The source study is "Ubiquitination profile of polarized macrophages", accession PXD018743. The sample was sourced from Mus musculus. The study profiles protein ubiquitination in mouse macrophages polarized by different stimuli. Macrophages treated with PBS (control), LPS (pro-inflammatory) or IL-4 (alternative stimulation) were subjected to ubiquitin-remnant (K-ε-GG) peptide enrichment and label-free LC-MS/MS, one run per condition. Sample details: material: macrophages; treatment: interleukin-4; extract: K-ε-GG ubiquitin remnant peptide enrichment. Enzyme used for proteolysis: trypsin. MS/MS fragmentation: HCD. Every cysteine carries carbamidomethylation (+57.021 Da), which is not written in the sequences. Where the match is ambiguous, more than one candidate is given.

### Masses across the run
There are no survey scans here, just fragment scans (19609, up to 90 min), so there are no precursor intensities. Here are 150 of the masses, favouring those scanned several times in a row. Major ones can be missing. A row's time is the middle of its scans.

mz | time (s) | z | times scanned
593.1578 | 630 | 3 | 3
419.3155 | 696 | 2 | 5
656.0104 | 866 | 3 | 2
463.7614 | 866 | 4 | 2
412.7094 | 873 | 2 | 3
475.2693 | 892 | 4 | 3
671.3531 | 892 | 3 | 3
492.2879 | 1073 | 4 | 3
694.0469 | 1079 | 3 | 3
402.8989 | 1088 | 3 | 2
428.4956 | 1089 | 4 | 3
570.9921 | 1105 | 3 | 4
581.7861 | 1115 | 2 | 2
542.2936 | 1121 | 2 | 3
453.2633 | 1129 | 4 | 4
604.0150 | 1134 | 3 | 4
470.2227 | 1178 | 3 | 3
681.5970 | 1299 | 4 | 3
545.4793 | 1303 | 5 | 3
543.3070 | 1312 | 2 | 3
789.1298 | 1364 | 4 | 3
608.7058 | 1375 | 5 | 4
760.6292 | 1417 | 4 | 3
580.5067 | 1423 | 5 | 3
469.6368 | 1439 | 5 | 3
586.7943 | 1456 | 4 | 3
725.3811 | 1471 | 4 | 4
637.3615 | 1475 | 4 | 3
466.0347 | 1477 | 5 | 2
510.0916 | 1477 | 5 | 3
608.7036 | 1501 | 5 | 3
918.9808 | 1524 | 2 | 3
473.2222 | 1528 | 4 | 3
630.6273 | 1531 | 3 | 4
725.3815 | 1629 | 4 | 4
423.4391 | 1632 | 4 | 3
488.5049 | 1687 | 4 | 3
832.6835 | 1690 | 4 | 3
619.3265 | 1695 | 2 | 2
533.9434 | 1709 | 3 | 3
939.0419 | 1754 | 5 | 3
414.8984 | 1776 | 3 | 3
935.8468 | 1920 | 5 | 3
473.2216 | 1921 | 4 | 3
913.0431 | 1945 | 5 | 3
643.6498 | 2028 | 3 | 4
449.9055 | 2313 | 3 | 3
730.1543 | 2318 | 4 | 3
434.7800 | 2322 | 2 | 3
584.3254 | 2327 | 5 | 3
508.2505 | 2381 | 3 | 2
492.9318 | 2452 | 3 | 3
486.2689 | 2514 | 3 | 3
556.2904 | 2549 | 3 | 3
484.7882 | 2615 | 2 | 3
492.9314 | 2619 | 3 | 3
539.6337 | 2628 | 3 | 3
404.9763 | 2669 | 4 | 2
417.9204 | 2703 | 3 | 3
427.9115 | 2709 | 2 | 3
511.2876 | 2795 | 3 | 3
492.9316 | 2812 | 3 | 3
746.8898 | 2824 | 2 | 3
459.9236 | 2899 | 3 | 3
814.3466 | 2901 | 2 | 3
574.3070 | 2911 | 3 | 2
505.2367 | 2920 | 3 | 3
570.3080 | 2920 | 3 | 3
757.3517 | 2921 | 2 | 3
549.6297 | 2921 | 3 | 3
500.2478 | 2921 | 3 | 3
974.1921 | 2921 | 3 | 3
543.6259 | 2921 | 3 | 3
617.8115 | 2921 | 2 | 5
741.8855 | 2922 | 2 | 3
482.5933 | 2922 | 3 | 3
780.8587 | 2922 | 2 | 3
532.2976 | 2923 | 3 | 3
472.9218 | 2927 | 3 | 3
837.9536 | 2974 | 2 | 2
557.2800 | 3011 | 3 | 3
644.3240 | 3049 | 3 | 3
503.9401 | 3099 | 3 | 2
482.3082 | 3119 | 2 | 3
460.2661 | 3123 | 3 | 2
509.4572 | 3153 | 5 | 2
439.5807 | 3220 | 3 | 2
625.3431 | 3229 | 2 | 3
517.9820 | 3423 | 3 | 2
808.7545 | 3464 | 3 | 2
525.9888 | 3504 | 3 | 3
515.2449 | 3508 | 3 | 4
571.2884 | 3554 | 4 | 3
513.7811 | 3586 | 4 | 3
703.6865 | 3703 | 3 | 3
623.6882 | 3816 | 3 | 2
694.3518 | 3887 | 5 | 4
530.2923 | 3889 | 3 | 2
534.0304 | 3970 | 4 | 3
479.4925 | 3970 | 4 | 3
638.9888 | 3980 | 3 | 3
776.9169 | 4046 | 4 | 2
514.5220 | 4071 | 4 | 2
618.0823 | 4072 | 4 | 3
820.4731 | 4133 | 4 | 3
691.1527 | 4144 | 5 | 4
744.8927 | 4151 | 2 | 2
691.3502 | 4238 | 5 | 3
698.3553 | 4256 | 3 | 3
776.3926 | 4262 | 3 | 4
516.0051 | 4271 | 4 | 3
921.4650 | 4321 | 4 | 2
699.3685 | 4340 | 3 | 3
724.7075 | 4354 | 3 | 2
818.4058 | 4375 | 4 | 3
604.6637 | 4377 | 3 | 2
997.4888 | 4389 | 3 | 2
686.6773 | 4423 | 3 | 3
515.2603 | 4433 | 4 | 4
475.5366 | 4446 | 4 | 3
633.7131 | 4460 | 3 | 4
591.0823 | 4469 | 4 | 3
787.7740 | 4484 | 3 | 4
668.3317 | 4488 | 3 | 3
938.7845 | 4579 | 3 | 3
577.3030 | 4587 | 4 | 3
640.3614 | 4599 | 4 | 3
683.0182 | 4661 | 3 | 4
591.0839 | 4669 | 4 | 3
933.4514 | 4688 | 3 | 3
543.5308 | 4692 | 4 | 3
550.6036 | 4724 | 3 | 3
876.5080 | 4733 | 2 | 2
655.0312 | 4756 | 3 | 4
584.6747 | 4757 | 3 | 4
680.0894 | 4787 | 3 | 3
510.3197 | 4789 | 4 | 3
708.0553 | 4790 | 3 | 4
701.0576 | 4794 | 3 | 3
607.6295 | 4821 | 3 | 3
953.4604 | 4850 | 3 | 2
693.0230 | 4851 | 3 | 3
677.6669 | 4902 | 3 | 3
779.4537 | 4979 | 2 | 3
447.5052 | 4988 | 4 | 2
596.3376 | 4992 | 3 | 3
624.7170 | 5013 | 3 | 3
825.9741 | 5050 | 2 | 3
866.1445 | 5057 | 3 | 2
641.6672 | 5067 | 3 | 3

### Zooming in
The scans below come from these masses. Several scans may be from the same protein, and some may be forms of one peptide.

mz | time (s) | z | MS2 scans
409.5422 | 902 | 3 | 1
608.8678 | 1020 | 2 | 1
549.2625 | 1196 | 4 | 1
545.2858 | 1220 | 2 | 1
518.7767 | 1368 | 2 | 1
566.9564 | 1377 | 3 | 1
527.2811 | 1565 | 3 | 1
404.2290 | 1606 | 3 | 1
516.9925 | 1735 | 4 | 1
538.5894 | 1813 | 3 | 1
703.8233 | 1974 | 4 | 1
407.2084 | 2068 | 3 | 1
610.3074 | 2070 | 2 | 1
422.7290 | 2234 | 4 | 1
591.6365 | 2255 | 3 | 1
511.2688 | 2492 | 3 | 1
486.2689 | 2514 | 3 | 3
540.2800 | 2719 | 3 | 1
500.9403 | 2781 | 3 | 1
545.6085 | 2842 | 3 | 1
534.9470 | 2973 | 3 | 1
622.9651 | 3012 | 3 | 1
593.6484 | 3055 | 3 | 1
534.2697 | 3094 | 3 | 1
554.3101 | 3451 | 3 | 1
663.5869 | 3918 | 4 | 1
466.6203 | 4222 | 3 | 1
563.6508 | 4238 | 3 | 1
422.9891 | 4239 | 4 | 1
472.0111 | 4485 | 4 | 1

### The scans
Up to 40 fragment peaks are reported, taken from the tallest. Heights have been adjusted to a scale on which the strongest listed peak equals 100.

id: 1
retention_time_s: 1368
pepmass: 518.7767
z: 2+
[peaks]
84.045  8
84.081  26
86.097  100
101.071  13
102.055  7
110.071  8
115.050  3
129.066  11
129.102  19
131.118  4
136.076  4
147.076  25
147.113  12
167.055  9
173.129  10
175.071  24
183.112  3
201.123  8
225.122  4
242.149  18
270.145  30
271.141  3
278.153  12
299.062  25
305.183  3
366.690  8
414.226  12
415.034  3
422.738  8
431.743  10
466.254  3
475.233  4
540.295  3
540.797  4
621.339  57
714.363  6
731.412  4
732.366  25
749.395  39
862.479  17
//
Peptide: SSLQTK[+114.0429]MK [99%]
Protein: Toll-like receptor 8 (Tlr8, P58682)
Annotated peaks: [(147.113, "y1 +K"), (278.153, "y2 +M"), (621.339, "y4 +TK[+114.0429]"), (749.395, "y5 +Q"), (862.479, "y6 +L"), (431.743, "y6 2+"), (175.071, "b2 +SS"), (129.102, "y1-H2O"), (732.366, "y5-NH3"), (366.690, "y5-NH3 2+"), (422.738, "y6-H2O 2+"), (466.254, "y7-H2O 2+"), (270.145, "b3-H2O"), (147.076, "a2"), (173.129, "internal-SL-CO"), (183.112, "internal-SL-H2O"), (201.123, "internal-SL"), (242.149, "internal-LQ"), (475.233, "internal-TK[+114.0429]M"), (84.045, "Q-NH3 immonium"), (84.081, "K-NH3 immonium"), (86.097, "L/I immonium"), (101.071, "Q immonium")]

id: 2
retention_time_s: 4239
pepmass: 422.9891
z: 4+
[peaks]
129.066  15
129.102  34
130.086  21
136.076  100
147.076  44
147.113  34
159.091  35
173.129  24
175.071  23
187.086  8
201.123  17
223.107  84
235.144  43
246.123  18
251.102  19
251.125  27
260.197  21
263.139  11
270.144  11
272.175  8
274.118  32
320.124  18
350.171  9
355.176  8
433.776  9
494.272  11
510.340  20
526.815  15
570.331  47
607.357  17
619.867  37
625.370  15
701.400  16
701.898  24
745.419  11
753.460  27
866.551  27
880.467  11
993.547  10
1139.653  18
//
Peptide: ISSYVSWIKDHLIK [99%]
Protein: E3 ubiquitin-protein ligase UBR4 (Ubr4, A2AN08)
Annotated peaks: [(147.113, "y1 +K"), (260.197, "y2 +I"), (510.340, "y4 +HL"), (625.370, "y5 +D"), (753.460, "y6 +K"), (866.551, "y7 +I"), (433.776, "y7 2+"), (526.815, "y8 2+ +W"), (1139.653, "y9 +S"), (570.331, "y9 2+"), (619.867, "y10 2+ +V"), (701.400, "y11 2+ +Y"), (201.123, "b2 +IS"), (129.102, "y1-H2O"), (130.086, "y1-NH3"), (607.357, "y5-H2O"), (270.144, "b3-H2O"), (173.129, "a2"), (147.076, "internal-SS-CO"), (175.071, "internal-SS"), (223.107, "internal-SY-CO"), (235.144, "internal-YV-CO"), (246.123, "internal-SW-CO"), (251.102, "internal-SY"), (263.139, "internal-YV"), (274.118, "internal-SW"), (350.171, "internal-SYV"), (494.272, "internal-IKDH"), (136.076, "Y immonium"), (159.091, "W immonium"), (701.898, "y11 2+ isotope")]

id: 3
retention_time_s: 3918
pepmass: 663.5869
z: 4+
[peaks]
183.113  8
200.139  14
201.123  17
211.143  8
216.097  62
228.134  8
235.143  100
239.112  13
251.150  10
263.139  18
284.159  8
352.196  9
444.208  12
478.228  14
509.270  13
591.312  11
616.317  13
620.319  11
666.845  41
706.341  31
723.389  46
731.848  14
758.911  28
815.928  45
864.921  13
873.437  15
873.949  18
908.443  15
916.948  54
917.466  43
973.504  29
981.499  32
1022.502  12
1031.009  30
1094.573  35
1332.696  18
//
Peptide: YVTNIDLSDNAITHITK[+114.0429]ESFQK [99%]
Protein: Toll-like receptor 8 (Tlr8, P58682)
Annotated peaks: [(509.270, "y4"), (981.499, "y7 +TK[+114.0429]E"), (1094.573, "y8 +I"), (616.317, "y9 2+ +H"), (1332.696, "y10 +T"), (666.845, "y10 2+"), (723.389, "y11 2+ +I"), (758.911, "y12 2+ +A"), (815.928, "y13 2+ +N"), (873.437, "y14 2+ +D"), (916.948, "y15 2+ +S"), (973.504, "y16 2+ +L"), (1031.009, "y17 2+ +D"), (263.139, "b2 +YV"), (478.228, "b4 +TN"), (591.312, "b5 +I"), (706.341, "b6 +D"), (864.921, "y14-NH3 2+"), (908.443, "y15-NH3 2+"), (1022.502, "y17-NH3 2+"), (235.143, "a2"), (183.113, "internal-VT-H2O"), (200.139, "internal-NI-CO"), (201.123, "internal-VT"), (216.097, "internal-TN"), (228.134, "internal-NI"), (239.112, "internal-TH"), (251.150, "internal-HI"), (352.196, "internal-ITH"), (444.208, "internal-TNID")]

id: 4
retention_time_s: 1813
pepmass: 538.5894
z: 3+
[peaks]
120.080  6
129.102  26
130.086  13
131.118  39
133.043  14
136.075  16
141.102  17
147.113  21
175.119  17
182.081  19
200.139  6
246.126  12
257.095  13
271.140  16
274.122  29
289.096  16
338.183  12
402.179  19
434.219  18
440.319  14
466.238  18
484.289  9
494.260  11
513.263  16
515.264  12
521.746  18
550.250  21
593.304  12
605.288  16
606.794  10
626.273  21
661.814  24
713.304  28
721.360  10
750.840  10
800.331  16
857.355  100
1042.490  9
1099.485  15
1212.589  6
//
Peptide: LCQLK[+114.0429]GSSCQYR [99%]
Protein: Disintegrin and metalloproteinase domain-containing protein 15 (Adam15, O88839)
Annotated peaks: [(175.119, "y1 +R"), (338.183, "y2 +Y"), (466.238, "y3 +Q"), (626.273, "y4 +C"), (713.304, "y5 +S"), (800.331, "y6 +S"), (857.355, "y7 +G"), (1099.485, "y8 +K[+114.0429]"), (550.250, "y8 2+"), (1212.589, "y9 +L"), (606.794, "y9 2+"), (750.840, "y11 2+ +CQ"), (274.122, "b2 +LC"), (402.179, "b3 +Q"), (515.264, "b4 +L"), (661.814, "y10-H2O 2+"), (246.126, "a2"), (289.096, "internal-CQ"), (484.289, "internal-QLK[+114.0429]"), (133.043, "C(cam) immonium"), (136.075, "Y immonium")]

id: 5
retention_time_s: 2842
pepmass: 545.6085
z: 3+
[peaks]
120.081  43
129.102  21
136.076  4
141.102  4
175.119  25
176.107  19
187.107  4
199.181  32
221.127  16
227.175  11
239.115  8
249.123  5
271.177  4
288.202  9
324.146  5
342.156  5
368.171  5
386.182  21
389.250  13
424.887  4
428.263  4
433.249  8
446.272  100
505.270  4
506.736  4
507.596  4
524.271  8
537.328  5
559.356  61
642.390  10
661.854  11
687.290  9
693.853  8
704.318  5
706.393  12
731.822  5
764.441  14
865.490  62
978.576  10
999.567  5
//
Peptide: FTHWDK[+114.0429]M[+15.9949]LGTLR [99%]
Protein: Cholesterol 25-hydroxylase (Ch25h, Q9Z0F5)
Annotated peaks: [(175.119, "y1 +R"), (288.202, "y2 +L"), (389.250, "y3 +T"), (446.272, "y4 +G"), (559.356, "y5 +L"), (706.393, "y6 +M[+15.9949]"), (693.853, "y10 2+"), (249.123, "b2 +FT"), (386.182, "b3 +H"), (687.290, "b5 +WD"), (271.177, "y2-NH3"), (428.263, "y4-H2O"), (642.390, "y6-CH4SO"), (661.854, "y10-CH4SO 2+"), (368.171, "b3-H2O"), (221.127, "a2"), (239.115, "internal-TH"), (324.146, "internal-HW"), (120.081, "F immonium")]

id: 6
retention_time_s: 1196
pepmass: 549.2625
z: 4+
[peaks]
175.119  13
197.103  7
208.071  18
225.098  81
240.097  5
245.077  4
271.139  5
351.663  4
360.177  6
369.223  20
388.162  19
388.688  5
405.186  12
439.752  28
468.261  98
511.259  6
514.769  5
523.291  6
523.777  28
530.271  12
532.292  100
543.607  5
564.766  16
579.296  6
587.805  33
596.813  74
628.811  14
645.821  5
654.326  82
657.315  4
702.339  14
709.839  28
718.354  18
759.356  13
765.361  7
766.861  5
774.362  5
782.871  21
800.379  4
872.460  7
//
Peptide: SHYK[+114.0429]EQDEQGPQQRPPR [99%]
Protein: Protein unc-93 homolog B1 (Unc93b1, Q8VCW4)
Annotated peaks: [(175.119, "y1 +R"), (369.223, "y3 +PP"), (439.752, "y7 2+"), (468.261, "y8 2+ +G"), (532.292, "y9 2+ +Q"), (596.813, "y10 2+ +E"), (654.326, "y11 2+ +D"), (718.354, "y12 2+ +Q"), (782.871, "y13 2+ +E"), (657.315, "y15 3+ +YK[+114.0429]"), (225.098, "b2 +SH"), (388.162, "b3 +Y"), (523.777, "y9-NH3 2+"), (587.805, "y10-H2O 2+"), (709.839, "y12-NH3 2+"), (774.362, "y13-NH3 2+"), (197.103, "a2"), (245.077, "internal-DE")]

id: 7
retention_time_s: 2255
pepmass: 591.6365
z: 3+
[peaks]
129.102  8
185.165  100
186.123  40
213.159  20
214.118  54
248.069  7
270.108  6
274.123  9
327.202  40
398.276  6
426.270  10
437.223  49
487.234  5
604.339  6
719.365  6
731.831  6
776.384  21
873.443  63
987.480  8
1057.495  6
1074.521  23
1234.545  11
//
Peptide: LVNVICSNPGDQK[+114.0429]SK [99%]
Protein: Toll-like receptor 8 (Tlr8, P58682)
Annotated peaks: [(604.339, "y4"), (719.365, "y5 +D"), (776.384, "y6 +G"), (873.443, "y7 +P"), (437.223, "y7 2+"), (987.480, "y8 +N"), (1074.521, "y9 +S"), (1234.545, "y10 +C"), (213.159, "b2 +LV"), (327.202, "b3 +N"), (426.270, "b4 +V"), (129.102, "y1-H2O"), (1057.495, "y9-NH3"), (185.165, "a2"), (398.276, "a4"), (186.123, "internal-VN-CO"), (214.118, "internal-VN"), (248.069, "internal-CS"), (270.108, "internal-PGD"), (274.123, "internal-IC"), (487.234, "internal-NVIC")]

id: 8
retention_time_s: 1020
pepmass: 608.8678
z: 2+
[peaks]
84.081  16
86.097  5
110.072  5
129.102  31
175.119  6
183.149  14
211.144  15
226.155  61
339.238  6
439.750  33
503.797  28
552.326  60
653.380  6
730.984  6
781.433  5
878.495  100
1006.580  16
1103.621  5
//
Peptide: IPKPQHK[+114.0429]VR [99%]
Protein: Protein unc-93 homolog B1 (Unc93b1, Q8VCW4)
Annotated peaks: [(175.119, "y1 +R"), (653.380, "y4 +HK[+114.0429]V"), (781.433, "y5 +Q"), (878.495, "y6 +P"), (439.750, "y6 2+"), (1006.580, "y7 +K"), (503.797, "y7 2+"), (552.326, "y8 2+ +P"), (211.144, "b2 +IP"), (339.238, "b3 +K"), (183.149, "a2"), (226.155, "internal-PK"), (84.081, "K-NH3 immonium"), (86.097, "L/I immonium"), (110.072, "H immonium")]

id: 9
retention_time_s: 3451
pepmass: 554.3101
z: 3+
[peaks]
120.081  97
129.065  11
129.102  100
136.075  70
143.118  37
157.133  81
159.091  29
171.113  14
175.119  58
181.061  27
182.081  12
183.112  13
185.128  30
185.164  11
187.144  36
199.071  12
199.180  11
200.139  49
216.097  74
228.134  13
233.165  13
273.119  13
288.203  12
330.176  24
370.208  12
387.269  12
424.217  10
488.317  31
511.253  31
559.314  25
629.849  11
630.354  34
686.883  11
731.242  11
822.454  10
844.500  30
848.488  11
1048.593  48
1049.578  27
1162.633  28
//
Peptide: SQGILNGFNK[+114.0429]TVLR [99%]
Protein: Protein unc-93 homolog B1 (Unc93b1, Q8VCW4)
Annotated peaks: [(175.119, "y1 +R"), (288.203, "y2 +L"), (387.269, "y3 +V"), (488.317, "y4 +T"), (844.500, "y6 +NK[+114.0429]"), (1048.593, "y8 +GF"), (1162.633, "y9 +N"), (216.097, "b2 +SQ"), (273.119, "b3 +G"), (629.849, "y10-NH3 2+"), (199.071, "b2-NH3"), (120.081, "F immonium")]

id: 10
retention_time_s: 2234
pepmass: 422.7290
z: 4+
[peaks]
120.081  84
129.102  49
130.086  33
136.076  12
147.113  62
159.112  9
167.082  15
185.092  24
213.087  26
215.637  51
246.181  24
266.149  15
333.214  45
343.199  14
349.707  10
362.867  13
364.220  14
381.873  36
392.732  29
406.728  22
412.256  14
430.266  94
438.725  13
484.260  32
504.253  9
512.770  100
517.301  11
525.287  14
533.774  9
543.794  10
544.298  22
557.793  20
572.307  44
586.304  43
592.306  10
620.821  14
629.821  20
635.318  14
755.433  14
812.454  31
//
Peptide: RYK[+114.0429]IHPDFSPSVK [99%]
Protein: Cholesterol 25-hydroxylase (Ch25h, Q9Z0F5)
Annotated peaks: [(147.113, "y1 +K"), (246.181, "y2 +V"), (333.214, "y3 +S"), (430.266, "y4 +P"), (215.637, "y4 2+"), (517.301, "y5 +S"), (438.725, "y8 2+ +PDF"), (812.454, "b5"), (406.728, "b5 2+"), (512.770, "b7 2+ +PD"), (586.304, "b8 2+ +F"), (629.821, "b9 2+ +S"), (129.102, "y1-H2O"), (130.086, "y1-NH3"), (412.256, "y4-H2O"), (544.298, "b3-H2O"), (504.253, "b7-NH3 2+"), (620.821, "b9-H2O 2+"), (167.082, "internal-SP-H2O"), (185.092, "internal-SP"), (213.087, "internal-PD"), (120.081, "F immonium"), (136.076, "Y immonium")]

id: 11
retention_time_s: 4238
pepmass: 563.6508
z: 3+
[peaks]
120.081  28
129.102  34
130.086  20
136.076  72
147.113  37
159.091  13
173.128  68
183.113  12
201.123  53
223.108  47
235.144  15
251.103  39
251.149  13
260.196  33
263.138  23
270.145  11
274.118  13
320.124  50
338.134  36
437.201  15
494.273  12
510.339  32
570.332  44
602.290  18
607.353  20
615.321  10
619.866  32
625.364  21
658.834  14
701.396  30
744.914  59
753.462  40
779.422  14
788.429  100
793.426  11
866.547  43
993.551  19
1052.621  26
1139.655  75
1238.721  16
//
The same neutral mass as scan 2, in a different charge state and at about the same time. Shared peaks include scan 2's y4, y5, y6, y7, y9, y9 2+, y10 2+ and y11 2+.
Peptide: ISSYVSWIKDHLIK [99%]
Protein: E3 ubiquitin-protein ligase UBR4 (Ubr4, A2AN08)
Annotated peaks: [(147.113, "y1 +K"), (260.196, "y2 +I"), (510.339, "y4 +HL"), (625.364, "y5 +D"), (753.462, "y6 +K"), (866.547, "y7 +I"), (1052.621, "y8 +W"), (1139.655, "y9 +S"), (570.332, "y9 2+"), (1238.721, "y10 +V"), (619.866, "y10 2+"), (701.396, "y11 2+ +Y"), (744.914, "y12 2+ +S"), (788.429, "y13 2+ +S"), (201.123, "b2 +IS"), (658.834, "b11 2+"), (129.102, "y1-H2O"), (130.086, "y1-NH3"), (607.353, "y5-H2O"), (779.422, "y13-H2O 2+"), (183.113, "b2-H2O"), (270.145, "b3-H2O"), (173.128, "a2"), (223.108, "internal-SY-CO"), (235.144, "internal-YV-CO"), (251.103, "internal-SY"), (251.149, "internal-HL"), (263.138, "internal-YV"), (274.118, "internal-SW"), (320.124, "internal-SSY-H2O"), (338.134, "internal-SSY"), (437.201, "internal-SSYV"), (494.273, "internal-IKDH"), (136.076, "Y immonium"), (159.091, "W immonium")]

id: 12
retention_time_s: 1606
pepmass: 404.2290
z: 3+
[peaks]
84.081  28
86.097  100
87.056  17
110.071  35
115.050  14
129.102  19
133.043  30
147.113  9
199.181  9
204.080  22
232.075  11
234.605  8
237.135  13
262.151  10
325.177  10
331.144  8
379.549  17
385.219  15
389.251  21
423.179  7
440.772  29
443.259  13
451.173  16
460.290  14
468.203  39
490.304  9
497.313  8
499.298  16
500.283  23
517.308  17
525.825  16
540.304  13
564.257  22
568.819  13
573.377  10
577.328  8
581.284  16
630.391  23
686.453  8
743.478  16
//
Peptide: CAVHLIQK[+114.0429]K [90%]; else CAVHLIQKK[+114.0429] [5%]
Too few site-determining ions to place the modification firmly.
Protein: Cholesterol 25-hydroxylase (Ch25h, Q9Z0F5)
Annotated peaks for the leading candidate: [(147.113, "y1 +K"), (389.251, "y2 +K[+114.0429]"), (517.308, "y3 +Q"), (630.391, "y4 +I"), (743.478, "y5 +L"), (440.772, "y6 2+ +H"), (490.304, "y7 2+ +V"), (525.825, "y8 2+ +A"), (232.075, "b2 +CA"), (331.144, "b3 +V"), (468.203, "b4 +H"), (234.605, "b4 2+"), (581.284, "b5 +L"), (129.102, "y1-H2O"), (499.298, "y3-H2O"), (500.283, "y3-NH3"), (133.043, "a1"), (204.080, "a2"), (237.135, "internal-VH"), (84.081, "K-NH3 immonium"), (86.097, "L/I immonium"), (110.071, "H immonium")]

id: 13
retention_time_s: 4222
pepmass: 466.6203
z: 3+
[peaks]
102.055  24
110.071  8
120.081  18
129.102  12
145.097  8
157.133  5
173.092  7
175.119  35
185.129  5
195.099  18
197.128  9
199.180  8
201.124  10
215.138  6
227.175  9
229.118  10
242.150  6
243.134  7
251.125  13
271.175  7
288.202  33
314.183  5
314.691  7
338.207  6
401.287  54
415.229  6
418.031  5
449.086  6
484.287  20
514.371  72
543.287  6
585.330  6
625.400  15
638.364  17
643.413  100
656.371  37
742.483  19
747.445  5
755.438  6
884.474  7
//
Peptide: ATK[+114.0429]AGLVELLLR [99%]
Protein: Beta-2-syntrophin (Sntb2, Q61235)
Annotated peaks: [(175.119, "y1 +R"), (288.202, "y2 +L"), (401.287, "y3 +L"), (514.371, "y4 +L"), (643.413, "y5 +E"), (742.483, "y6 +V"), (173.092, "b2 +AT"), (415.229, "b3 +K[+114.0429]"), (543.287, "b5 +AG"), (656.371, "b6 +L"), (755.438, "b7 +V"), (884.474, "b8 +E"), (271.175, "y2-NH3"), (625.400, "y5-H2O"), (638.364, "b6-H2O"), (145.097, "a2"), (199.180, "internal-LL-CO"), (201.124, "internal-VE-CO"), (215.138, "internal-EL-CO"), (227.175, "internal-LL"), (229.118, "internal-VE"), (242.150, "internal-AGL"), (243.134, "internal-EL"), (314.183, "internal-K[+114.0429]A"), (484.287, "internal-K[+114.0429]AGL"), (102.055, "E immonium")]

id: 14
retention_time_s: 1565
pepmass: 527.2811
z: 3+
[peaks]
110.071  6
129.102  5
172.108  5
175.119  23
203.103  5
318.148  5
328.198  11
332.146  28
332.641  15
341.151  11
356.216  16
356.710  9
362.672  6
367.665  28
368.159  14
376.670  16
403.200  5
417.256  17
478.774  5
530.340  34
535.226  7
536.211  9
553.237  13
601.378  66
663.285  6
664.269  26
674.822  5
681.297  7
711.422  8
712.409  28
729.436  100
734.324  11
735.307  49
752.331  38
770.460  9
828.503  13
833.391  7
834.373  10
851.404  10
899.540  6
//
Peptide: QATHDQAVQALK[+114.0429]R [99%]
Protein: Beta-2-syntrophin (Sntb2, Q61235)
Annotated peaks: [(175.119, "y1 +R"), (417.256, "y2 +K[+114.0429]"), (530.340, "y3 +L"), (601.378, "y4 +A"), (729.436, "y5 +Q"), (828.503, "y6 +V"), (899.540, "y7 +A"), (553.237, "b5"), (681.297, "b6 +Q"), (341.151, "b6 2+"), (752.331, "b7 +A"), (376.670, "b7 2+"), (851.404, "b8 +V"), (712.409, "y5-NH3"), (356.710, "y5-NH3 2+"), (535.226, "b5-H2O"), (536.211, "b5-NH3"), (663.285, "b6-H2O"), (664.269, "b6-NH3"), (332.146, "b6-H2O 2+"), (332.641, "b6-NH3 2+"), (734.324, "b7-H2O"), (735.307, "b7-NH3"), (367.665, "b7-H2O 2+"), (368.159, "b7-NH3 2+"), (833.391, "b8-H2O"), (834.373, "b8-NH3"), (172.108, "a2"), (110.071, "H immonium")]

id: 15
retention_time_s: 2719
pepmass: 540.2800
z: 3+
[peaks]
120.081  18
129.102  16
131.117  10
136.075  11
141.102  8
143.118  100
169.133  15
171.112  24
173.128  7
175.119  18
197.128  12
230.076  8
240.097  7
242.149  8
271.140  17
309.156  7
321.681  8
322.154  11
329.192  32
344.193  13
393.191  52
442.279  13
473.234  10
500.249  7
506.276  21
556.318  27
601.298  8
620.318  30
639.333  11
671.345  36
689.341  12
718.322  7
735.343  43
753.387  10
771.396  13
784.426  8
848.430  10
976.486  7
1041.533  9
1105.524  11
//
Peptide: GLTK[+114.0429]EQIDNLAM[+15.9949]R [99%]
Protein: E3 ubiquitin-protein ligase RLIM (Rlim, Q9WTV7)
Annotated peaks: [(175.119, "y1 +R"), (322.154, "y2 +M[+15.9949]"), (393.191, "y3 +A"), (506.276, "y4 +L"), (620.318, "y5 +N"), (735.343, "y6 +D"), (848.430, "y7 +I"), (976.486, "y8 +Q"), (1105.524, "y9 +E"), (171.112, "b2 +GL"), (771.396, "b6"), (329.192, "y3-CH4SO"), (442.279, "y4-CH4SO"), (556.318, "y5-CH4SO"), (671.345, "y6-CH4SO"), (718.322, "y6-NH3"), (784.426, "y7-CH4SO"), (1041.533, "y9-CH4SO"), (753.387, "b6-H2O"), (143.118, "a2"), (230.076, "internal-DN"), (242.149, "internal-QI"), (344.193, "internal-TK[+114.0429]"), (473.234, "internal-TK[+114.0429]E"), (500.249, "internal-K[+114.0429]EQ")]

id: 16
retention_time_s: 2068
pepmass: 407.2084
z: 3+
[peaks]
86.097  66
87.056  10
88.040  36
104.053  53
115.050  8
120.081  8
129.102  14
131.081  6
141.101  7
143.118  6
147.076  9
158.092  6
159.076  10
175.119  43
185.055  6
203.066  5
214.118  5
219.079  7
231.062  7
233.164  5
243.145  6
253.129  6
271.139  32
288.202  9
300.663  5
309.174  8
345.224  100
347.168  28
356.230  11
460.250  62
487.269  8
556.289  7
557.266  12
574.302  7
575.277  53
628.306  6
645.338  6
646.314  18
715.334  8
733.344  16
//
Peptide: LK[+114.0429]MSADDGIR [99%]
Protein: Beta-2-syntrophin (Sntb2, Q61235)
Annotated peaks: [(175.119, "y1 +R"), (288.202, "y2 +I"), (345.224, "y3 +G"), (460.250, "y4 +D"), (575.277, "y5 +D"), (646.314, "y6 +A"), (733.344, "y7 +S"), (356.230, "b2 +LK[+114.0429]"), (487.269, "b3 +M"), (574.302, "b4 +S"), (645.338, "b5 +A"), (158.092, "y1-NH3"), (715.334, "y7-H2O"), (556.289, "b4-H2O"), (628.306, "b5-NH3"), (131.081, "internal-SA-CO"), (159.076, "internal-SA"), (203.066, "internal-DD-CO"), (219.079, "internal-MS"), (231.062, "internal-DD"), (86.097, "L/I immonium"), (88.040, "D immonium"), (104.053, "M immonium")]

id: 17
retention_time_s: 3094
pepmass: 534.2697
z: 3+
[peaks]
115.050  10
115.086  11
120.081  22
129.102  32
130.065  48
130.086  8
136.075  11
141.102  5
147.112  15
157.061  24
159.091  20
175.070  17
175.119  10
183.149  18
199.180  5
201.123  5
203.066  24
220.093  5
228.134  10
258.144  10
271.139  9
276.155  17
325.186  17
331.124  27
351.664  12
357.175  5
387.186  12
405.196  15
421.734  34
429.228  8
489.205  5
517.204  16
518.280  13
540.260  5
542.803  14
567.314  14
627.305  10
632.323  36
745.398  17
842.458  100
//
Peptide: SDQWK[+114.0429]PLNLEEK [99%]
Protein: Eukaryotic translation initiation factor 4 gamma 1 (Eif4g1, Q6NZJ6)
Annotated peaks: [(147.112, "y1 +K"), (276.155, "y2 +E"), (405.196, "y3 +E"), (518.280, "y4 +L"), (632.323, "y5 +N"), (842.458, "y7 +PL"), (421.734, "y7 2+"), (542.803, "y8 2+ +K[+114.0429]"), (203.066, "b2 +SD"), (331.124, "b3 +Q"), (517.204, "b4 +W"), (129.102, "y1-H2O"), (130.086, "y1-NH3"), (258.144, "y2-H2O"), (387.186, "y3-H2O"), (175.070, "a2"), (489.205, "a4"), (228.134, "internal-LN"), (325.186, "internal-PLN"), (357.175, "internal-NLE"), (567.314, "internal-PLNLE"), (159.091, "W immonium")]

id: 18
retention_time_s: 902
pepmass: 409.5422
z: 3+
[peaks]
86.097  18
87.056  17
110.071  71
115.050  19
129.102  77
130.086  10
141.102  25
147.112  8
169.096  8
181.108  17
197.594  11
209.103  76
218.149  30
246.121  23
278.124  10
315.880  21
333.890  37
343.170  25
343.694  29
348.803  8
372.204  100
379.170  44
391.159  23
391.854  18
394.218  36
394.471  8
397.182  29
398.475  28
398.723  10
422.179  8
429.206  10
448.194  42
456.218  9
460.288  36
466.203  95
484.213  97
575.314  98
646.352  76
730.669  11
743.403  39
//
Peptide: HASTSPADK[+114.0429]AK [99%]
Protein: E3 ubiquitin-protein ligase UBR4 (Ubr4, A2AN08)
Annotated peaks: [(147.112, "y1 +K"), (218.149, "y2 +A"), (460.288, "y3 +K[+114.0429]"), (575.314, "y4 +D"), (646.352, "y5 +A"), (743.403, "y6 +P"), (372.204, "y6 2+"), (209.103, "b2 +HA"), (397.182, "b4 +ST"), (484.213, "b5 +S"), (129.102, "y1-H2O"), (130.086, "y1-NH3"), (278.124, "b3-H2O"), (379.170, "b4-H2O"), (466.203, "b5-H2O"), (181.108, "a2"), (456.218, "a5"), (141.102, "internal-PA-CO"), (169.096, "internal-PA"), (429.206, "internal-ADK[+114.0429]"), (110.071, "H immonium")]

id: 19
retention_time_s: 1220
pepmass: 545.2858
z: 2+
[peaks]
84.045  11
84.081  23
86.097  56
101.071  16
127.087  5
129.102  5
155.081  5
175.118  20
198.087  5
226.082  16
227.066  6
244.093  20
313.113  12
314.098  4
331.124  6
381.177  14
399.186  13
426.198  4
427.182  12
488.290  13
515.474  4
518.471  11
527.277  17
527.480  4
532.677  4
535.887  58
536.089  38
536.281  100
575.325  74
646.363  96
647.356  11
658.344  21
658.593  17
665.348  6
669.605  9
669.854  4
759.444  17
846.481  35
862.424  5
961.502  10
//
Peptide: QDSLASAK[+114.0429]R [99%]
Protein: Sorting nexin-33 (Snx33, Q4VAA7)
Annotated peaks: [(175.118, "y1 +R"), (488.290, "y3 +AK[+114.0429]"), (575.325, "y4 +S"), (646.363, "y5 +A"), (759.444, "y6 +L"), (846.481, "y7 +S"), (961.502, "y8 +D"), (244.093, "b2 +QD"), (331.124, "b3 +S"), (226.082, "b2-H2O"), (227.066, "b2-NH3"), (313.113, "b3-H2O"), (314.098, "b3-NH3"), (426.198, "b4-H2O"), (427.182, "b4-NH3"), (101.071, "a1"), (536.281, "parent-H2O 2+"), (84.045, "Q-NH3 immonium"), (86.097, "L/I immonium")]

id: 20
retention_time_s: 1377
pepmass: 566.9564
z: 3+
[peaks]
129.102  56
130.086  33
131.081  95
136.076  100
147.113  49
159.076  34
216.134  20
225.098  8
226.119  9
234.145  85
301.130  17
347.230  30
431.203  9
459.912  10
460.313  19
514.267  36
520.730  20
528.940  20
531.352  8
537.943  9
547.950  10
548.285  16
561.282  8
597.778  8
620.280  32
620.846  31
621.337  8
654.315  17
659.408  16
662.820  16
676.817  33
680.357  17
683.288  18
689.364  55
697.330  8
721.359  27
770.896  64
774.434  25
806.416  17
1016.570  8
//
Peptide: SAYHSHK[+114.0429]DQALLSK [99%]
Protein: E3 ubiquitin-protein ligase UBR4 (Ubr4, A2AN08)
Annotated peaks: [(147.113, "y1 +K"), (234.145, "y2 +S"), (347.230, "y3 +L"), (460.313, "y4 +L"), (531.352, "y5 +A"), (659.408, "y6 +Q"), (774.434, "y7 +D"), (1016.570, "y8 +K[+114.0429]"), (689.364, "y11 2+ +HSH"), (459.912, "y11 3+"), (770.896, "y12 2+ +Y"), (514.267, "y12 3+"), (806.416, "y13 2+ +A"), (537.943, "y13 3+"), (159.076, "b2 +SA"), (683.288, "b6"), (520.730, "b8 2+ +K[+114.0429]D"), (620.280, "b10 2+ +QA"), (676.817, "b11 2+ +L"), (129.102, "y1-H2O"), (130.086, "y1-NH3"), (216.134, "y2-H2O"), (680.357, "y11-H2O 2+"), (131.081, "a2"), (561.282, "parent-NH3 3+"), (225.098, "internal-HS"), (301.130, "internal-YH"), (136.076, "Y immonium")]

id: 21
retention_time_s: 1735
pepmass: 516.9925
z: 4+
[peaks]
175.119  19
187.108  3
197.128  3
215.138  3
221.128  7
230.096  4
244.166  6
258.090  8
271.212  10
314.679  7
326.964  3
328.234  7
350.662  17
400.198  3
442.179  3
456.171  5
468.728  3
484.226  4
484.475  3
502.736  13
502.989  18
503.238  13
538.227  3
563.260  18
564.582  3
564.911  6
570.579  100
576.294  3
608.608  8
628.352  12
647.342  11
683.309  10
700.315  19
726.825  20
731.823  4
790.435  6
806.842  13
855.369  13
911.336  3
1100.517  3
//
Peptide: K[+114.0429]LPCSHEYHVHCIDR [99%]
Protein: E3 ubiquitin-protein ligase RLIM (Rlim, Q9WTV7)
Annotated peaks: [(175.119, "y1 +R"), (563.260, "y4 +CID"), (700.315, "y5 +H"), (350.662, "y5 2+"), (400.198, "y6 2+ +V"), (468.728, "y7 2+ +H"), (726.825, "y11 2+"), (806.842, "y12 2+ +C"), (538.227, "y12 3+"), (855.369, "y13 2+ +P"), (570.579, "y13 3+"), (683.309, "b10 2+"), (328.234, "a2"), (230.096, "internal-PC-CO"), (258.090, "internal-PC")]

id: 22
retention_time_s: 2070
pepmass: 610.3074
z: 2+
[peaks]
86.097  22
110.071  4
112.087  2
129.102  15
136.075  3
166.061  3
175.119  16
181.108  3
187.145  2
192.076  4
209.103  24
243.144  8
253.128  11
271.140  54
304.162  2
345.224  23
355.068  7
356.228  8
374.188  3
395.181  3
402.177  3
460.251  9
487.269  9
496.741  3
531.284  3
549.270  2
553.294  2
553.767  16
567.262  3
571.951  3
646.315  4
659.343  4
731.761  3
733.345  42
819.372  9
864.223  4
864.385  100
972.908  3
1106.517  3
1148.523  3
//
The same neutral mass as scan 16, at another charge and at about the same time. Recurring here: that scan's b2, b3, y1, y3, y4, y6 and y7.
Peptide: LK[+114.0429]MSADDGIR [99%]
Protein: Beta-2-syntrophin (Sntb2, Q61235)
Annotated peaks: [(175.119, "y1 +R"), (345.224, "y3 +GI"), (460.251, "y4 +D"), (646.315, "y6 +AD"), (733.345, "y7 +S"), (864.385, "y8 +M"), (1106.517, "y9 +K[+114.0429]"), (553.767, "y9 2+"), (356.228, "b2 +LK[+114.0429]"), (487.269, "b3 +M"), (374.188, "internal-K[+114.0429]M"), (86.097, "L/I immonium"), (112.087, "R-NH3 immonium")]

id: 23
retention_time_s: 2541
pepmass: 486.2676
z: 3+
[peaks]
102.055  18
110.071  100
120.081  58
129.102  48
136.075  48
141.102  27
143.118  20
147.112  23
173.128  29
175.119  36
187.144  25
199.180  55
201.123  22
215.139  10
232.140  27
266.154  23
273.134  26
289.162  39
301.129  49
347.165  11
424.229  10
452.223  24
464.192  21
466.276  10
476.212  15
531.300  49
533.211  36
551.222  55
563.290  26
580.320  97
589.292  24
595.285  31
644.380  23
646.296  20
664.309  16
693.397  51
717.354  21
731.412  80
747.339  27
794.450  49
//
Peptide: QEAGGLGISIK[+114.0429]GGR [90%]
Protein: Beta-2-syntrophin (Sntb2, Q61235)
Annotated peaks: [(175.119, "y1 +R"), (232.140, "y2 +G"), (289.162, "y3 +G"), (531.300, "y4 +K[+114.0429]"), (266.154, "y4 2+"), (644.380, "y5 +I"), (731.412, "y6 +S"), (595.285, "b7-H2O"), (102.055, "E immonium")]

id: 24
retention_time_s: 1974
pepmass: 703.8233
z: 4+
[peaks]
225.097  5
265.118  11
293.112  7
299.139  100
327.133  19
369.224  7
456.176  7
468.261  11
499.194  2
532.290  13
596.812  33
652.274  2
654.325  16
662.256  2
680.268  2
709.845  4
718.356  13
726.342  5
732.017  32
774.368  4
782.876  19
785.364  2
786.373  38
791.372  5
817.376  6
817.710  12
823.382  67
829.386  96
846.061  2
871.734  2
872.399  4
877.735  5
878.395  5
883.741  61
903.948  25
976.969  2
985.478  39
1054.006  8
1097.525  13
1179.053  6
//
Against scan 6, the neutral mass is about 618.24 Da heavier. Shared peaks include scan 6's y3, y8 2+, y9 2+, y10 2+, y11 2+, y12 2+ and y13 2+.
Peptide: YYEYSHYK[+114.0429]EQDEQGPQQRPPR [99%]
Protein: Protein unc-93 homolog B1 (Unc93b1, Q8VCW4)
Annotated peaks: [(369.224, "y3 +PPR"), (468.261, "y8 2+"), (532.290, "y9 2+ +Q"), (596.812, "y10 2+ +E"), (654.325, "y11 2+ +D"), (718.356, "y12 2+ +Q"), (782.876, "y13 2+ +E"), (903.948, "y14 2+ +K[+114.0429]"), (985.478, "y15 2+ +Y"), (1054.006, "y16 2+ +H"), (1097.525, "y17 2+ +S"), (732.017, "y17 3+"), (1179.053, "y18 2+ +Y"), (786.373, "y18 3+"), (829.386, "y19 3+ +E"), (883.741, "y20 3+ +Y"), (327.133, "b2 +YY"), (456.176, "b3 +E"), (709.845, "y12-NH3 2+"), (774.368, "y13-NH3 2+"), (976.969, "y15-NH3 2+"), (299.139, "a2"), (225.097, "internal-SH"), (265.118, "internal-YE-CO"), (293.112, "internal-YE")]

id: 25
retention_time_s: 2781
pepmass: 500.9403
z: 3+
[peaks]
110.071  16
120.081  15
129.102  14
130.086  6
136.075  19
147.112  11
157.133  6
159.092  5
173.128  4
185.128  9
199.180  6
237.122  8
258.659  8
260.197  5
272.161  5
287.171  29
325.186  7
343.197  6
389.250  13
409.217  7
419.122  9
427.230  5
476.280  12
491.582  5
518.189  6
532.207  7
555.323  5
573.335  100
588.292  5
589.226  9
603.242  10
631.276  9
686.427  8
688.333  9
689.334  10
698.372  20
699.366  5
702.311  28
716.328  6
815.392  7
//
Peptide: VCEEIAIIPSK[+114.0429]K [99%]
Protein: Small ribosomal subunit protein eS17 (Rps17, P63276)
Annotated peaks: [(147.112, "y1 +K"), (389.250, "y2 +K[+114.0429]"), (476.280, "y3 +S"), (573.335, "y4 +P"), (287.171, "y4 2+"), (518.189, "b4"), (631.276, "b5 +I"), (702.311, "b6 +A"), (815.392, "b7 +I"), (129.102, "y1-H2O"), (130.086, "y1-NH3"), (555.323, "y4-H2O"), (157.133, "internal-IA-CO"), (185.128, "internal-IA"), (409.217, "internal-PSK[+114.0429]-H2O"), (419.122, "internal-CEE"), (427.230, "internal-PSK[+114.0429]"), (532.207, "internal-CEEI")]

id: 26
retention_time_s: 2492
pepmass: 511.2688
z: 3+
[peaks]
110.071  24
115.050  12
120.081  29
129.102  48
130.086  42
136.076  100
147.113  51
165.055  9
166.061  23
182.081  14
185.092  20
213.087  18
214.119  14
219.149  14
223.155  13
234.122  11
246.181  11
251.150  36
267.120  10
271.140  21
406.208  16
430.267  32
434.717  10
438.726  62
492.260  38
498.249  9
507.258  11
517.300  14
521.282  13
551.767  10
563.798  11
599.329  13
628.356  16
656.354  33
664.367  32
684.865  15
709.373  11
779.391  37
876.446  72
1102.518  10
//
Against scan 10, the neutral mass is about 156.10 Da lighter. The peaks in common include that scan's y1, y2, y4, y5 and y8 2+. Moved by the same mass, divided by the ion's charge: that scan's b5 to 656.354 (b4 here), b7 2+ to 434.717 (b6 2+ here), b9 2+ to 551.767 (b8 2+ here).
Peptide: YK[+114.0429]IHPDFSPSVK [99%]
Protein: Cholesterol 25-hydroxylase (Ch25h, Q9Z0F5)
Annotated peaks: [(147.113, "y1 +K"), (246.181, "y2 +V"), (430.267, "y4 +PS"), (517.300, "y5 +S"), (664.367, "y6 +F"), (779.391, "y7 +D"), (876.446, "y8 +P"), (438.726, "y8 2+"), (507.258, "y9 2+ +H"), (563.798, "y10 2+ +I"), (684.865, "y11 2+ +K[+114.0429]"), (406.208, "b2 +YK[+114.0429]"), (656.354, "b4 +IH"), (434.717, "b6 2+ +PD"), (1102.518, "b8 +FS"), (551.767, "b8 2+"), (129.102, "y1-H2O"), (130.086, "y1-NH3"), (498.249, "y9-H2O 2+"), (628.356, "a4"), (185.092, "internal-SP"), (213.087, "internal-PD"), (223.155, "internal-IH-CO"), (251.150, "internal-IH"), (110.071, "H immonium"), (120.081, "F immonium"), (136.076, "Y immonium")]

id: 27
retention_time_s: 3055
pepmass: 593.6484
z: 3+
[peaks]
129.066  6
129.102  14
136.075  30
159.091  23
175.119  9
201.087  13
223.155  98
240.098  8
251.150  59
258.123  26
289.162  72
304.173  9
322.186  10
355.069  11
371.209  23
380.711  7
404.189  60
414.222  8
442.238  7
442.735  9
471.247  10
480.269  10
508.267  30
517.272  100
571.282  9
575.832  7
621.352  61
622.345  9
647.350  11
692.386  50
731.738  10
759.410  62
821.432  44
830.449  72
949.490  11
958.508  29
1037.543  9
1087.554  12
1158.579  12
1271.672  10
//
Peptide: HIAWLAEQAK[+114.0429]LDGGR [99%]
Protein: Beta-2-syntrophin (Sntb2, Q61235)
Annotated peaks: [(175.119, "y1 +R"), (289.162, "y3 +GG"), (404.189, "y4 +D"), (517.272, "y5 +L"), (759.410, "y6 +K[+114.0429]"), (830.449, "y7 +A"), (958.508, "y8 +Q"), (1087.554, "y9 +E"), (1158.579, "y10 +A"), (1271.672, "y11 +L"), (251.150, "b2 +HI"), (322.186, "b3 +A"), (508.267, "b4 +W"), (621.352, "b5 +L"), (692.386, "b6 +A"), (821.432, "b7 +E"), (949.490, "b8 +Q"), (471.247, "y8-NH3 2+"), (571.282, "y10-NH3 2+"), (304.173, "b3-H2O"), (223.155, "a2"), (480.269, "a4"), (201.087, "internal-AE"), (258.123, "internal-AW"), (371.209, "internal-IAW"), (442.238, "internal-QAK[+114.0429]"), (159.091, "W immonium")]

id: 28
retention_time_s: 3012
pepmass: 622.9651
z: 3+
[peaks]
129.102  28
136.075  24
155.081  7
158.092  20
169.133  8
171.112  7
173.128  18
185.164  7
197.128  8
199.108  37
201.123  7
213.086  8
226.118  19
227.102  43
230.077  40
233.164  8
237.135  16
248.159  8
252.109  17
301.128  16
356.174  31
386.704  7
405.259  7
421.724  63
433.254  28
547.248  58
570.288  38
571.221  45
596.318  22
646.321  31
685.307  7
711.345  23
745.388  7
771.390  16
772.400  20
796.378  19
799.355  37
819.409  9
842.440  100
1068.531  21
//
Peptide: GGDPTK[+114.0429]EPEPVVHYDI [90%]
Protein: NADH dehydrogenase [ubiquinone] 1 beta subcomplex subunit 8, mitochondrial (Ndufb8, Q9D6J5)
Annotated peaks: [(547.248, "y4"), (646.321, "y5 +V"), (745.388, "y6 +V"), (842.440, "y7 +P"), (421.724, "y7 2+"), (1068.531, "y9 +PE"), (819.409, "y13 2+"), (230.077, "b3 +GGD"), (799.355, "b7"), (711.345, "y11-H2O 2+"), (169.133, "internal-PV-CO"), (171.112, "internal-PT-CO"), (197.128, "internal-PV"), (199.108, "internal-PT"), (213.086, "internal-DP"), (227.102, "internal-EP"), (237.135, "internal-VH"), (301.128, "internal-HY"), (433.254, "internal-PVVH"), (570.288, "internal-PTK[+114.0429]E"), (596.318, "internal-PVVHY"), (796.378, "internal-PTK[+114.0429]EPE"), (136.075, "Y immonium")]

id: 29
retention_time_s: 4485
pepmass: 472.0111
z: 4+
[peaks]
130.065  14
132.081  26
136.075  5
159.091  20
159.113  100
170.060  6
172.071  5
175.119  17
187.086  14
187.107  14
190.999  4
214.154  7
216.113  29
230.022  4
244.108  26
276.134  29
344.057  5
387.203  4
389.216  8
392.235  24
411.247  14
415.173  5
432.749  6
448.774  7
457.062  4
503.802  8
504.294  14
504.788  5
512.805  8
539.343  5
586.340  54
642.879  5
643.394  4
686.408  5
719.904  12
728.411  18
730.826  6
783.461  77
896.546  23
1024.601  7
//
Peptide: SVGWGNIFQLPFKHVR [99%]
Protein: Protein unc-93 homolog B1 (Unc93b1, Q8VCW4)
Annotated peaks: [(175.119, "y1 +R"), (411.247, "y3 +HV"), (539.343, "y4 +K"), (686.408, "y5 +F"), (783.461, "y6 +P"), (392.235, "y6 2+"), (896.546, "y7 +L"), (448.774, "y7 2+"), (1024.601, "y8 +Q"), (512.805, "y8 2+"), (586.340, "y9 2+ +F"), (642.879, "y10 2+ +I"), (728.411, "y12 2+ +GN"), (187.107, "b2 +SV"), (504.294, "y8-NH3 2+"), (719.904, "y12-NH3 2+"), (159.113, "a2"), (172.071, "internal-GN"), (216.113, "internal-GW-CO"), (244.108, "internal-GW"), (276.134, "internal-FQ"), (389.216, "internal-IFQ"), (415.173, "internal-GWGN"), (159.091, "W immonium")]

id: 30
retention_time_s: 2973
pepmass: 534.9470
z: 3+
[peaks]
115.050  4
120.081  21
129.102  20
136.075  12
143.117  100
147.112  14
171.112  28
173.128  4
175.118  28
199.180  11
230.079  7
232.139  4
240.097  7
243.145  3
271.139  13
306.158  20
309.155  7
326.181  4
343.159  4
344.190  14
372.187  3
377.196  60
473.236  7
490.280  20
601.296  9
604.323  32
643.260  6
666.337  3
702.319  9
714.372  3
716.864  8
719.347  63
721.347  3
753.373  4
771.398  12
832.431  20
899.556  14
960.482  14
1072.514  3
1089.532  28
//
Against scan 15, this peptide measures about 16.00 Da lighter. Shared peaks include scan 15's b2, b6 and y1. Shifted by that mass: scan 15's y2 to 306.158, y3 to 377.196, y4 to 490.280, y5 to 604.323, y6 to 719.347.
Peptide: GLTK[+114.0429]EQIDNLAMR [99%]
Protein: E3 ubiquitin-protein ligase RLIM (Rlim, Q9WTV7)
Annotated peaks: [(175.118, "y1 +R"), (306.158, "y2 +M"), (377.196, "y3 +A"), (490.280, "y4 +L"), (604.323, "y5 +N"), (719.347, "y6 +D"), (832.431, "y7 +I"), (960.482, "y8 +Q"), (1089.532, "y9 +E"), (666.337, "y10 2+ +K[+114.0429]"), (716.864, "y11 2+ +T"), (171.112, "b2 +GL"), (771.398, "b6"), (702.319, "y6-NH3"), (1072.514, "y9-NH3"), (143.117, "a2"), (230.079, "internal-DN"), (326.181, "internal-TK[+114.0429]-H2O"), (343.159, "internal-IDN"), (344.190, "internal-TK[+114.0429]"), (372.187, "internal-K[+114.0429]E"), (473.236, "internal-TK[+114.0429]E"), (601.296, "internal-TK[+114.0429]EQ")]

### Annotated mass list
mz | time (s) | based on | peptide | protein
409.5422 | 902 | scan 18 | HASTSPADK[+114.0429]AK | Ubr4
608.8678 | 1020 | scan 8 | IPKPQHK[+114.0429]VR | Unc93b1
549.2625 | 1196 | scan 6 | SHYK[+114.0429]EQDEQGPQQRPPR | Unc93b1
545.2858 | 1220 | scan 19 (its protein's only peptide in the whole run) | QDSLASAK[+114.0429]R | Snx33 (rests on one peptide)
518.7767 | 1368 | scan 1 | SSLQTK[+114.0429]MK | Tlr8
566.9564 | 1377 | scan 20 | SAYHSHK[+114.0429]DQALLSK | Ubr4
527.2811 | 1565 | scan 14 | QATHDQAVQALK[+114.0429]R | Sntb2
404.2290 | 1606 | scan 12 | CAVHLIQK[+114.0429]K (site uncertain) | Ch25h
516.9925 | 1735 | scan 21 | K[+114.0429]LPCSHEYHVHCIDR | Rlim
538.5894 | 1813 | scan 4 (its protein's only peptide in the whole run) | LCQLK[+114.0429]GSSCQYR | Adam15 (rests on one peptide)
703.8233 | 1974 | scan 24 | YYEYSHYK[+114.0429]EQDEQGPQQRPPR | Unc93b1
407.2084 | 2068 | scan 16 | LK[+114.0429]MSADDGIR | Sntb2
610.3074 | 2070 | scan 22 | LK[+114.0429]MSADDGIR | Sntb2
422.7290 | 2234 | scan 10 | RYK[+114.0429]IHPDFSPSVK | Ch25h
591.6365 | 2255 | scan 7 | LVNVICSNPGDQK[+114.0429]SK | Tlr8
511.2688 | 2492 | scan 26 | YK[+114.0429]IHPDFSPSVK | Ch25h
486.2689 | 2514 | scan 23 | QEAGGLGISIK[+114.0429]GGR | Sntb2
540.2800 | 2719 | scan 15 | GLTK[+114.0429]EQIDNLAM[+15.9949]R | Rlim
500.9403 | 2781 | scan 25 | VCEEIAIIPSK[+114.0429]K | Rps17
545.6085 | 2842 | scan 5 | FTHWDK[+114.0429]M[+15.9949]LGTLR | Ch25h
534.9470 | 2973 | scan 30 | GLTK[+114.0429]EQIDNLAMR | Rlim
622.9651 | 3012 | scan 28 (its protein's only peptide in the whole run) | GGDPTK[+114.0429]EPEPVVHYDI | Ndufb8 (rests on one peptide)
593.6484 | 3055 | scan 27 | HIAWLAEQAK[+114.0429]LDGGR | Sntb2
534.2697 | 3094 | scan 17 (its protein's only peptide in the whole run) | SDQWK[+114.0429]PLNLEEK | Eif4g1 (rests on one peptide)
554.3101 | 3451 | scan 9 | SQGILNGFNK[+114.0429]TVLR | Unc93b1
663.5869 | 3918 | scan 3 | YVTNIDLSDNAITHITK[+114.0429]ESFQK | Tlr8
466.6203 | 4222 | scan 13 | ATK[+114.0429]AGLVELLLR | Sntb2
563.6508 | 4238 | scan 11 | ISSYVSWIKDHLIK | Ubr4
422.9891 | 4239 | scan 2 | ISSYVSWIKDHLIK | Ubr4
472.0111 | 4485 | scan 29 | SVGWGNIFQLPFKHVR | Unc93b1

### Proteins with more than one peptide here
- Scans 1, 3 and 7: 3 peptides of Toll-like receptor 8 (Tlr8, P58682). These scans cover residues 64-85, 745-752 and 789-803 of its 1032 residues.
- Scans 2, 11, 18 and 20: 3 peptides of E3 ubiquitin-protein ligase UBR4 (Ubr4, A2AN08). These scans cover residues 1047-1060, 1757-1767 and 2535-2548 of its 5180 residues.
- Scans 5, 10, 12 and 26: 4 peptides of Cholesterol 25-hydroxylase (Ch25h, Q9Z0F5). These scans cover residues 70-82, 254-265 and 287-295 of its 298 residues.
- Scans 6, 8, 9, 24 and 29: 5 peptides of Protein unc-93 homolog B1 (Unc93b1, Q8VCW4). These scans cover residues 190-210, 264-277, 321-336 and 529-537 of its 598 residues.
- Scans 13, 14, 16, 22, 23 and 27: 5 peptides of Beta-2-syntrophin (Sntb2, Q61235). These scans cover residues 7-18, 101-114, 153-165, 308-322 and 468-477 of its 520 residues.
- Scans 15, 21 and 30: 2 peptides of E3 ubiquitin-protein ligase RLIM (Rlim, Q9WTV7). These scans cover residues 523-535 and 561-575 of its 600 residues.